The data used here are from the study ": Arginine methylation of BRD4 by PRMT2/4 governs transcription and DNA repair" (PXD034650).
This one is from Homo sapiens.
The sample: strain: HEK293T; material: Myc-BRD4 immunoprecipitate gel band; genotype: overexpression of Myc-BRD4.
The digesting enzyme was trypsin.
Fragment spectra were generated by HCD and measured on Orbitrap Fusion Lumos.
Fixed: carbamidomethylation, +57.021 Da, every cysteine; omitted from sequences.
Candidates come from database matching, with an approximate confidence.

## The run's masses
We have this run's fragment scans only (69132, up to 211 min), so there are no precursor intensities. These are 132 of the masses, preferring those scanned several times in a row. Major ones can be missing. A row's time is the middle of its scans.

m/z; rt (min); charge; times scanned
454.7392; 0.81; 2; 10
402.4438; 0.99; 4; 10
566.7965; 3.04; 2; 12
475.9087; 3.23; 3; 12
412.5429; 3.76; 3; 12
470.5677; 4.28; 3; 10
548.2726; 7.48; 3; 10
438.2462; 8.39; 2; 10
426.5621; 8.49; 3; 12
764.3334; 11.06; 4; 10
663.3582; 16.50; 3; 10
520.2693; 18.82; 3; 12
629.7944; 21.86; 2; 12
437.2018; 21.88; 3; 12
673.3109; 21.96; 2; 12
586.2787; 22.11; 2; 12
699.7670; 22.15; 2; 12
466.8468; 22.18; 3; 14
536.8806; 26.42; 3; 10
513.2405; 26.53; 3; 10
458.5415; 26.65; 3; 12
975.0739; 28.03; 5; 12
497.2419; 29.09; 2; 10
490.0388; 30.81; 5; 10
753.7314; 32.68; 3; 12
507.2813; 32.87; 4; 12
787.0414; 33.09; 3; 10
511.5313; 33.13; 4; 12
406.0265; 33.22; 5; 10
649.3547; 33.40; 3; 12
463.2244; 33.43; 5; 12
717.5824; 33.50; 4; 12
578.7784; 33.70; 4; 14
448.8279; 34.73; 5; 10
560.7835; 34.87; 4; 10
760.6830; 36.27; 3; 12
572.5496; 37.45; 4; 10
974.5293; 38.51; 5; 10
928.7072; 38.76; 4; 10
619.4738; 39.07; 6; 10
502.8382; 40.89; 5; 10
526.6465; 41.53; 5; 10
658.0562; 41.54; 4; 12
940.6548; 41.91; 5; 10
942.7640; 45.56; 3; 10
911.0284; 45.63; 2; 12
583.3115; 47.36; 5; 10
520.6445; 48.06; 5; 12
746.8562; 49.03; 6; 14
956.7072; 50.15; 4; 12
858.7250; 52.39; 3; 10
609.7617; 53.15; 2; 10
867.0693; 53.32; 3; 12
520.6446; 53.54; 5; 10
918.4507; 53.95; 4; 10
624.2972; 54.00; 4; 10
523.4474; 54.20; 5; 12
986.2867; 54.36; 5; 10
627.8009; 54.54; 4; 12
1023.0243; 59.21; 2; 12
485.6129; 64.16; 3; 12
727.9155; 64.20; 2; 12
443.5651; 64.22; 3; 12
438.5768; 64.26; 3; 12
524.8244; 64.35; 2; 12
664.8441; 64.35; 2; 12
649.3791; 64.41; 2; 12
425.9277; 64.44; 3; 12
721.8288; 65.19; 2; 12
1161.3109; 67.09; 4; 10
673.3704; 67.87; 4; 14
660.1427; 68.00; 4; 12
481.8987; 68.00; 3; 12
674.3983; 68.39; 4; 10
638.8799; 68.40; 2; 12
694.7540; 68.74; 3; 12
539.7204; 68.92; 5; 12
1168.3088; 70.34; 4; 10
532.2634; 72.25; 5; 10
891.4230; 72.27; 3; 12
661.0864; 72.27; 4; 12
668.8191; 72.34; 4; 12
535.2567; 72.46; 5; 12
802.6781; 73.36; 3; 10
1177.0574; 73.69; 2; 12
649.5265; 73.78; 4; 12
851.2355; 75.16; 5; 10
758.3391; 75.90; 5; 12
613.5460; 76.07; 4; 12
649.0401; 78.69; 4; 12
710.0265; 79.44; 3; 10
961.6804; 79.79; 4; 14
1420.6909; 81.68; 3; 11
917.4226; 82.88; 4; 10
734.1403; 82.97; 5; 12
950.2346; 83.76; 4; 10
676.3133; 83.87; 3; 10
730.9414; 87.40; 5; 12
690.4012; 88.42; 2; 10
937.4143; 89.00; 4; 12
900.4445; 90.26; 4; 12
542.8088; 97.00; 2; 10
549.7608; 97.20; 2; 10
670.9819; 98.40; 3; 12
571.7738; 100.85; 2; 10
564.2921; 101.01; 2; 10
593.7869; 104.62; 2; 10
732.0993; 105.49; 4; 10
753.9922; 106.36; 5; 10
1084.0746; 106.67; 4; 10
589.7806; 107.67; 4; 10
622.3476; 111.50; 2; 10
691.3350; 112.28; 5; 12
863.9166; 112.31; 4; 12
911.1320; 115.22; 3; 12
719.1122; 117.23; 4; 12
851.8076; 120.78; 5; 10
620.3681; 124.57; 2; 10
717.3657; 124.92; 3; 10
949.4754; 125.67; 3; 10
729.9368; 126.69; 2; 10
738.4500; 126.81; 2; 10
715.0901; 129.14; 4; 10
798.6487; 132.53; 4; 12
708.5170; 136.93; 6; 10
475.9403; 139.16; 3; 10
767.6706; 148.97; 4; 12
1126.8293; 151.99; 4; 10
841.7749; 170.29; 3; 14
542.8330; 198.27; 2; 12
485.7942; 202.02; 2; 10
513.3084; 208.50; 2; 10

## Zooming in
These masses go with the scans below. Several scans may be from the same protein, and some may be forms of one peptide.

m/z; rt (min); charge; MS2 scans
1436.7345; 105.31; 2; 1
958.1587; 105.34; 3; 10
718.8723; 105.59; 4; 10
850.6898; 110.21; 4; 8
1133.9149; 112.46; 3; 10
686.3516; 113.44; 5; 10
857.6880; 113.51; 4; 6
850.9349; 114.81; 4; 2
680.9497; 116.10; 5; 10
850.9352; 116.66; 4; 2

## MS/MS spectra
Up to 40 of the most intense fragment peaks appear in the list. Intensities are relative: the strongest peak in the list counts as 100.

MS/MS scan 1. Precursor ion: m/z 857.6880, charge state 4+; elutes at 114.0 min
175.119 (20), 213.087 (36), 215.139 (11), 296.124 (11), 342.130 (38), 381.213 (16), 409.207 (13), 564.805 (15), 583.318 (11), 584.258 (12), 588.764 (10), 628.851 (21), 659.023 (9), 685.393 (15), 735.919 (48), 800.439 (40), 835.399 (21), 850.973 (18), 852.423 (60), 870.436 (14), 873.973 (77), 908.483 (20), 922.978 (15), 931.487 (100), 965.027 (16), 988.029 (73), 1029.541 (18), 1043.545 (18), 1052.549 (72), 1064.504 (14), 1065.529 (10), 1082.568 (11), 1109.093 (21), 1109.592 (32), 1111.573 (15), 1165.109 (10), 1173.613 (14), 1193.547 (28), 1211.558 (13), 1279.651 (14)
Possible sequences:
1. EPSLKNSNPDEIEIDFETLKPS[+27.9949]TLRELER - 20%
2. EPSLKNSNPDEIEIDFETLKPST[+27.9949]LRELER - 15%
Localization is not certain.
Protein: Bromodomain-containing protein 4 (BRD4, O60885), if the peptide is right
Peaks accounted for (best match):
y1	175.119
int. PD	213.087
int. TL	215.139
b3-H2O	296.124
int. PDE	342.130
b4-H2O	409.207
y9++	564.805
int. PS[+27.9949]TLR	583.318
int. PDEIE	584.258
y10++	628.851
y16+++	659.023
y11++	685.393
y12++	735.919
y13++	800.439
b8-H2O	852.423
b8	870.436
y14++	873.973
y15-NH3++	922.978
y15++	931.487
y16++	988.029
y17-H2O++	1043.545
y17++	1052.549
b10-H2O	1064.504
y18++	1109.093
y18++ iso1	1109.592
y9-NH3	1111.573
y19-NH3++	1165.109
y19++	1173.613
b11-H2O	1193.547
b11	1211.558
y21++	1279.651

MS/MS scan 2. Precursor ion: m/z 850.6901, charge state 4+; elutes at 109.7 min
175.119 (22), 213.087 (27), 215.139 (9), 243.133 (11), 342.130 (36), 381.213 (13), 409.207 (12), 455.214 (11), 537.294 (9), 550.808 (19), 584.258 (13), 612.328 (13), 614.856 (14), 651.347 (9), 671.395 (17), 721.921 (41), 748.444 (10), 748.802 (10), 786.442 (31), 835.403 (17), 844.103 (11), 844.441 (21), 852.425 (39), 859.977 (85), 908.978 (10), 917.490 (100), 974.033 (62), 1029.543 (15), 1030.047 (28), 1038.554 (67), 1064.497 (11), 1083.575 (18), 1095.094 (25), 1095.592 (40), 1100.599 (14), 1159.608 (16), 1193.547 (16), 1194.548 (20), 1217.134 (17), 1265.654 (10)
Possible sequences:
1. EPSLKNSNPDEIEIDFETLKPSTLRELER - 99%
Protein: Bromodomain-containing protein 4 (BRD4, O60885)
Peaks accounted for:
y1	175.119
int. PD	213.087
int. TL	215.139
int. EI	243.133
int. PDE	342.130
b4-H2O	409.207
int. PDEI	455.214
y9++	550.808
int. PDEIE	584.258
y10++	614.856
b6-H2O	651.347
y11++	671.395
y12++	721.921
y13++	786.442
y21+++	844.103
y21+++ iso1	844.441
b8-H2O	852.425
y14++	859.977
y15-NH3++	908.978
y15++	917.490
y16++	974.033
y26+++	1029.543
y17-NH3++	1030.047
y17++	1038.554
b10-H2O	1064.497
y9-NH3	1083.575
y18++	1095.094
y18++ iso1	1095.592
y9	1100.599
y19++	1159.608
b11-H2O	1193.547
b11-H2O iso1	1194.548
y20++	1217.134
y21++	1265.654

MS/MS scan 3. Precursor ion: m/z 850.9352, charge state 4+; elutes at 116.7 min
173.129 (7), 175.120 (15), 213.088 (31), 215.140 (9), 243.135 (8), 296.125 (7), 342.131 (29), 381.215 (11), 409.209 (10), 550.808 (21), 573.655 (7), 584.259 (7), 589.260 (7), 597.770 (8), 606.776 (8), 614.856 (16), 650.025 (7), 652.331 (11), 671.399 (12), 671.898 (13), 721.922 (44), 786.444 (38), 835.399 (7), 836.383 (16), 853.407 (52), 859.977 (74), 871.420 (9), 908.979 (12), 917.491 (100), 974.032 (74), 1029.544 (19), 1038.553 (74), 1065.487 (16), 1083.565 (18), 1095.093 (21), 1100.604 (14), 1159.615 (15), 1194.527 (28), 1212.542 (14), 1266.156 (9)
Possible sequences:
1. EPSLKN[+0.9840]SNPDEIEIDFETLKPSTLRELER - 45%
2. EPSLKNSN[+0.9840]PDEIEIDFETLKPSTLRELER - 40%
Localization is not certain.
Protein: Bromodomain-containing protein 4 (BRD4, O60885)
Peaks accounted for (best match):
y1	175.120
int. PD	213.088
int. TL	215.140
int. EI	243.135
b3-H2O	296.125
int. PDE	342.131
b4-H2O	409.209
y9++	550.808
y14+++	573.655
int. PDEIE	584.259
b11-H2O++	597.770
b11++	606.776
y10++	614.856
b6-H2O	652.331
y11++	671.399
y11++ iso1	671.898
y12++	721.922
y13++	786.444
b8-H2O	853.407
y14++	859.977
b8	871.420
y15-NH3++	908.979
y15++	917.491
y16++	974.032
y17-H2O++	1029.544
y17++	1038.553
b10-H2O	1065.487
y18++	1095.093
y9	1100.604
y19++	1159.615
b11-H2O	1194.527
b11	1212.542

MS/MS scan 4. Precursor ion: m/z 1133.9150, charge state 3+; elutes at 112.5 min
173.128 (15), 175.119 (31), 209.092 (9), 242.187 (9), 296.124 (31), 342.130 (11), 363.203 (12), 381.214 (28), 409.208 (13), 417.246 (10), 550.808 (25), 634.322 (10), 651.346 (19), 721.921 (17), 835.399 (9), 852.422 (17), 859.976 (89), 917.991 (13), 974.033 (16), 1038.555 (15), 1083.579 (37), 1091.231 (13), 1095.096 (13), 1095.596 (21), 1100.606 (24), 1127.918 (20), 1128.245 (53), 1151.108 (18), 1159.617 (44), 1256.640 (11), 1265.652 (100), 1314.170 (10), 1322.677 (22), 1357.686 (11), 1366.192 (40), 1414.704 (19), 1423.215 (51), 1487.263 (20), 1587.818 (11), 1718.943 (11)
The same neutral mass as scan 2, in a different charge state, but 3 min later. Shared peaks include that scan's y9++, y12++, y14++, y16++, y17++, y18++, y19++ and y21++.
Possible sequences:
1. EPSLKNSNPDEIEIDFETLKPSTLRELER - 99%
Protein: Bromodomain-containing protein 4 (BRD4, O60885)
Peaks accounted for:
y1	175.119
b2-H2O	209.092
int. LK	242.187
b3-H2O	296.124
int. PDE	342.130
b4-H2O	409.208
y3	417.246
y9++	550.808
b6-H2O	651.346
y12++	721.921
b8-H2O	852.422
y14++	859.976
y16++	974.033
y17++	1038.555
y9-NH3	1083.579
y18++	1095.096
y18++ iso1	1095.596
y9	1100.606
prec-H2O+++	1127.918
prec-NH3+++	1128.245
y19-NH3++	1151.108
y19++	1159.617
y21-H2O++	1256.640
y21++	1265.652
y22-NH3++	1314.170
y22++	1322.677
y23-NH3++	1357.686
y23++	1366.192
y24-NH3++	1414.704
y24++	1423.215
y25++	1487.263
y14	1718.943

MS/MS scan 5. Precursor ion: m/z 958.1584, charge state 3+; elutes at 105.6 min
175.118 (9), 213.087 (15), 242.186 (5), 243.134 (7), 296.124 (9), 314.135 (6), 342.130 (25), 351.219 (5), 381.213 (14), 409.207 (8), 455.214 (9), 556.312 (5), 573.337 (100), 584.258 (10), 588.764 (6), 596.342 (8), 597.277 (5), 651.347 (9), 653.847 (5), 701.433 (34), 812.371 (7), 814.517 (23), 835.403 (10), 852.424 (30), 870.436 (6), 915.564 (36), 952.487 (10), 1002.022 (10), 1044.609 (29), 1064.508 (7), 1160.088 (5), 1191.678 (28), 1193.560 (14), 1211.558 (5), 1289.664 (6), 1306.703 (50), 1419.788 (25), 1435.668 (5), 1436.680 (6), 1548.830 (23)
Against scan 4, this peptide measures about 527.27 Da lighter. The peaks in common include that scan's y1. Shifted by that mass, divided by the ion's charge: scan 4's y9 to 573.337 (y5 here), y14 to 1191.678 (y10 here), y14++ to 596.342 (y10++ here), y21++ to 1002.022 (y17++ here).
Possible sequences:
1. EPSLKNSNPDEIEIDFETLKPSTLR - 99%
Protein: Bromodomain-containing protein 4 (BRD4, O60885)
Peaks accounted for:
y1	175.118
int. PD	213.087
int. LK	242.186
int. EI	243.134
b3-H2O	296.124
b3	314.135
int. PDE	342.130
y6++	351.219
b4-H2O	409.207
int. PDEI	455.214
y5-NH3	556.312
y5	573.337
int. PDEIE	584.258
y10++	596.342
b11-H2O++	597.277
b6-H2O	651.347
y6	701.433
y7	814.517
b8-H2O	852.424
b8	870.436
y8	915.564
prec-NH3+++	952.487
y17++	1002.022
y9	1044.609
b10-H2O	1064.508
y10	1191.678
b11	1211.558
y11	1306.703
y12	1419.788
b13-H2O	1435.668
b13-H2O iso1	1436.680
y13	1548.830

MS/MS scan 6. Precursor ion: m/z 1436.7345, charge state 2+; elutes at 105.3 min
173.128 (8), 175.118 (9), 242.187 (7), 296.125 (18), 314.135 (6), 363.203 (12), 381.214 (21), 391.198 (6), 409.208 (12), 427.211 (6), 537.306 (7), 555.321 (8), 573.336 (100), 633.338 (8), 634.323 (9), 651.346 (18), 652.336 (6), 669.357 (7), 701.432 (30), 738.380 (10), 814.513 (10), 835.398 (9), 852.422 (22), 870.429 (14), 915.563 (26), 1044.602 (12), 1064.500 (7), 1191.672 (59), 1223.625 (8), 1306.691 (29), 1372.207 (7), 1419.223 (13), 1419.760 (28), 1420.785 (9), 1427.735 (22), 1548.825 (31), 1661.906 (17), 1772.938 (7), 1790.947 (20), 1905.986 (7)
The same neutral mass as scan 5, in a different charge state and at about the same time. Shared peaks include scan 5's y5, y6, y7, y8, y9, y10, y11 and y13.
Possible sequences:
1. EPSLKNSNPDEIEIDFETLKPSTLR - 99%
Protein: Bromodomain-containing protein 4 (BRD4, O60885)
Peaks accounted for:
y1	175.118
int. LK	242.187
b3-H2O	296.125
b3	314.135
b4-H2O	409.208
b4	427.211
b5-H2O	537.306
b5	555.321
y5	573.336
b6-H2O	651.346
b6-NH3	652.336
b6	669.357
y6	701.432
b7-H2O	738.380
y7	814.513
b8-H2O	852.422
b8	870.429
y8	915.563
y9	1044.602
b10-H2O	1064.500
y10	1191.672
y21++	1223.625
y11	1306.691
y24++	1372.207
prec-H2O++	1427.735
y13	1548.825
y14	1661.906
y15-H2O	1772.938
y15	1790.947
y16	1905.986

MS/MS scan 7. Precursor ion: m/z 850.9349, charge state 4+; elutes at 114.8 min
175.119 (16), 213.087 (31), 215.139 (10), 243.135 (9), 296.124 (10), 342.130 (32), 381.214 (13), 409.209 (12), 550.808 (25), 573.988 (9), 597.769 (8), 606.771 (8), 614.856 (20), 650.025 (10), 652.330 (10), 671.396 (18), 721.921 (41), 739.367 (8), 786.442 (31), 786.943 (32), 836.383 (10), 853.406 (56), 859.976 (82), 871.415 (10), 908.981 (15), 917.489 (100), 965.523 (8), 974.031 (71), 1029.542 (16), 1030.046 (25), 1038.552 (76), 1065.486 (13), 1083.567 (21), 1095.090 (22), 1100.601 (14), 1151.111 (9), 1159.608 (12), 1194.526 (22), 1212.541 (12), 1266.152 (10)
Relative to scan 2, this peptide measures about 0.98 Da heavier. Shared peaks include that scan's y12++, y13++, y14++, y15++, y16++, y17++, y18++ and y19++.
Possible sequences:
1. EPSLKN[+0.9840]SNPDEIEIDFETLKPSTLRELER - 55%
2. EPSLKNSN[+0.9840]PDEIEIDFETLKPSTLRELER - 30%
Localization is not certain.
Protein: Bromodomain-containing protein 4 (BRD4, O60885)
Peaks accounted for (best match):
y1	175.119
int. PD	213.087
int. TL	215.139
int. EI	243.135
b3-H2O	296.124
int. PDE	342.130
b4-H2O	409.209
y9++	550.808
b11-H2O++	597.769
b11++	606.771
y10++	614.856
b6-H2O	652.330
y11++	671.396
y12++	721.921
b7-H2O	739.367
y13++	786.442
y13++ iso1	786.943
b8-H2O	853.406
y14++	859.976
b8	871.415
y15-NH3++	908.981
y15++	917.489
y16-NH3++	965.523
y16++	974.031
y17-H2O++	1029.542
y17-NH3++	1030.046
y17++	1038.552
b10-H2O	1065.486
y18++	1095.090
y9	1100.601
y19-NH3++	1151.111
y19++	1159.608
b11-H2O	1194.526
b11	1212.541

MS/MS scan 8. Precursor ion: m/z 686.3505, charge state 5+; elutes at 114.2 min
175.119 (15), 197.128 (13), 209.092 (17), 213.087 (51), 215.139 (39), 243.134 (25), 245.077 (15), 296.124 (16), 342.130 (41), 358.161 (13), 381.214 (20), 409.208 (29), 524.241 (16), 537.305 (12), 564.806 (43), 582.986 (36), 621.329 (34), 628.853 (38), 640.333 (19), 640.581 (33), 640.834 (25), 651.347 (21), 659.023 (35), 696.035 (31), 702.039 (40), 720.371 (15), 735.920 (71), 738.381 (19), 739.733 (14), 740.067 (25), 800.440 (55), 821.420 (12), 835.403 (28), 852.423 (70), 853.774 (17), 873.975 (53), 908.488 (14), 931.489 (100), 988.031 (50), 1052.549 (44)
Possible sequences:
1. EPSLKNSNPDEIEIDFETLKPS[+27.9949]TLRELER - 20%
2. EPSLKNSNPDEIEIDFETLKPST[+27.9949]LRELER - 15%
Localization is not certain.
Protein: Bromodomain-containing protein 4 (BRD4, O60885), if the peptide is right
Peaks accounted for (best match):
y1	175.119
int. TL-H2O	197.128
b2-H2O	209.092
int. PD	213.087
int. TL	215.139
int. EI	243.134
int. DE	245.077
b3-H2O	296.124
int. PDE	342.130
int. DEI	358.161
b4-H2O	409.208
b5-H2O	537.305
y9++	564.806
y14+++	582.986
y15+++	621.329
y10++	628.853
b6-H2O	651.347
y16+++	659.023
y17+++	702.039
y12++	735.920
b7-H2O	738.381
y18+++	739.733
y18+++ iso1	740.067
y13++	800.440
b8-H2O	852.423
y14++	873.975
y15++	931.489
y16++	988.031
y17++	1052.549

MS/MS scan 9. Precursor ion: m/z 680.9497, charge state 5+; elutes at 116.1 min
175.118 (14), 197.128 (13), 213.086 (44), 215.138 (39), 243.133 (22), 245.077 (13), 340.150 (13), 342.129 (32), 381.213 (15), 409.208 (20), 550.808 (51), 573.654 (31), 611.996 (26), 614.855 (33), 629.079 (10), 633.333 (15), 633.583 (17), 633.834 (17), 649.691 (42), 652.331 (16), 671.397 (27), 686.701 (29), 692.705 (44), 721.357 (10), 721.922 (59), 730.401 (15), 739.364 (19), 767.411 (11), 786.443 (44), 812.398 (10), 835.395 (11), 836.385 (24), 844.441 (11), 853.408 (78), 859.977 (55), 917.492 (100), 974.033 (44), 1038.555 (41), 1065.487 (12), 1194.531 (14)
Compared with scan 2, the neutral mass is about 0.98 Da heavier. The peaks in common include that scan's y10++, y11++, y12++, y13++, y14++, y15++, y16++ and y17++.
Possible sequences:
1. EPSLKN[+0.9840]SNPDEIEIDFETLKPSTLRELER - 65%
2. EPSLKNSN[+0.9840]PDEIEIDFETLKPSTLRELER - 20%
Localization is not certain.
Protein: Bromodomain-containing protein 4 (BRD4, O60885)
Peaks accounted for (best match):
y1	175.118
int. TL-H2O	197.128
int. PD	213.086
int. TL	215.138
int. EI	243.133
int. DE	245.077
int. PDE	342.129
b4-H2O	409.208
y9++	550.808
y14+++	573.654
y15+++	611.996
y10++	614.855
y16+++	649.691
b6-H2O	652.331
y11++	671.397
y17+++	692.705
y12++	721.922
y18+++	730.401
b7-H2O	739.364
y13++	786.443
b8-H2O	853.408
y14++	859.977
y15++	917.492
y16++	974.033
y17++	1038.555
b10-H2O	1065.487
b11-H2O	1194.531

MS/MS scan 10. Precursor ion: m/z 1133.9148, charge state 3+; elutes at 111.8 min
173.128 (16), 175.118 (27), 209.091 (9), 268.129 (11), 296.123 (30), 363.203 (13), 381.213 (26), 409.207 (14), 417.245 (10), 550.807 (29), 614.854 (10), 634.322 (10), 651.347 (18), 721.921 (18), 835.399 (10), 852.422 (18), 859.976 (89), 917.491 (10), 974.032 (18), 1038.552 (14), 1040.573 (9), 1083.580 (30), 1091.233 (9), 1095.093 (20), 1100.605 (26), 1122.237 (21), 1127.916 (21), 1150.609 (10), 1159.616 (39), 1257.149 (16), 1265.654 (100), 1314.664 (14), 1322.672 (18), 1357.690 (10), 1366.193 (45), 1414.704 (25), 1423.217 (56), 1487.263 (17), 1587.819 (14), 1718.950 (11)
The same precursor as scan 4. Shared peaks include scan 4's y17++, y18++, y19++, y21++, y22++, y23++, y24++ and y25++.
Possible sequences:
1. EPSLKNSNPDEIEIDFETLKPSTLRELER - 99%
Protein: Bromodomain-containing protein 4 (BRD4, O60885)
Peaks accounted for:
y1	175.118
b2-H2O	209.091
b3-H2O	296.123
b4-H2O	409.207
y3	417.245
y9++	550.807
y10++	614.854
b6-H2O	651.347
y12++	721.921
b8-H2O	852.422
y14++	859.976
y15++	917.491
y16++	974.032
y17++	1038.552
y9-NH3	1083.580
y18++	1095.093
y9	1100.605
prec-H2O+++	1127.916
y19-H2O++	1150.609
y19++	1159.616
y21-NH3++	1257.149
y21++	1265.654
y22++	1322.672
y23-NH3++	1357.690
y23++	1366.193
y24-NH3++	1414.704
y24++	1423.217
y25++	1487.263
y14	1718.950

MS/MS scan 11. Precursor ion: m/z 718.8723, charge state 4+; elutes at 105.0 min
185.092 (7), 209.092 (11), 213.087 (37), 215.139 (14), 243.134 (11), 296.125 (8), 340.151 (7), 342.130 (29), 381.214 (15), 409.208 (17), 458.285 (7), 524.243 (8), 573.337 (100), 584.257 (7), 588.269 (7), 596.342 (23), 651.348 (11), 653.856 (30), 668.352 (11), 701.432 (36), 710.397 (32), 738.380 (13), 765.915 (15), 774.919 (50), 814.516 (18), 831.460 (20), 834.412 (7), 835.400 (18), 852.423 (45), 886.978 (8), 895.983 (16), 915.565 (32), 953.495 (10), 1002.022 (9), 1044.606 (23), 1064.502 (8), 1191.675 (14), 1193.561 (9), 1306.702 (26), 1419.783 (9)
The same neutral mass as scan 6, in a different charge state and at about the same time. The peaks in common include scan 6's y5, y6, y7, y8, y9, y10 and y11.
Possible sequences:
1. EPSLKNSNPDEIEIDFETLKPSTLR - 99%
Protein: Bromodomain-containing protein 4 (BRD4, O60885)
Peaks accounted for:
int. PS	185.092
b2-H2O	209.092
int. PD	213.087
int. TL	215.139
int. EI	243.134
b3-H2O	296.125
int. PDE	342.130
b4-H2O	409.208
y8++	458.285
y5	573.337
int. PDEIE	584.257
y10++	596.342
b6-H2O	651.348
y11++	653.856
y17+++	668.352
y6	701.432
y12++	710.397
b7-H2O	738.380
y13-H2O++	765.915
y13++	774.919
y7	814.516
y14++	831.460
b8-H2O	852.423
y15-H2O++	886.978
y15++	895.983
y8	915.565
y16++	953.495
y17++	1002.022
y9	1044.606
b10-H2O	1064.502
y10	1191.675
y11	1306.702
y12	1419.783

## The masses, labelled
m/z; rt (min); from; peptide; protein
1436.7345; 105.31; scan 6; EPSLKNSNPDEIEIDFETLKPSTLR; BRD4
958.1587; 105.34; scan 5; EPSLKNSNPDEIEIDFETLKPSTLR; BRD4
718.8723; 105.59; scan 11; EPSLKNSNPDEIEIDFETLKPSTLR; BRD4
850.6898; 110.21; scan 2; EPSLKNSNPDEIEIDFETLKPSTLRELER; BRD4
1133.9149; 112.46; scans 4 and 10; EPSLKNSNPDEIEIDFETLKPSTLRELER; BRD4
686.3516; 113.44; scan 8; EPSLKNSNPDEIEIDFETLKPS[+27.9949]TLRELER (only a guess); BRD4, if the peptide is right
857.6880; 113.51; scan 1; EPSLKNSNPDEIEIDFETLKPS[+27.9949]TLRELER (only a guess); BRD4, if the peptide is right
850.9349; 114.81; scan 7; EPSLKN[+0.9840]SNPDEIEIDFETLKPSTLRELER (site uncertain); BRD4
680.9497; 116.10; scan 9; EPSLKN[+0.9840]SNPDEIEIDFETLKPSTLRELER (site uncertain); BRD4
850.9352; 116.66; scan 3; EPSLKN[+0.9840]SNPDEIEIDFETLKPSTLRELER (site uncertain); BRD4

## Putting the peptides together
- Scans 2, 3, 4, 5, 6, 7, 9, 10 and 11: 2 peptides of Bromodomain-containing protein 4 (BRD4, O60885). These scans cover residues 641-669 of its 1362 residues. Scans 1 and 8 may belong here too.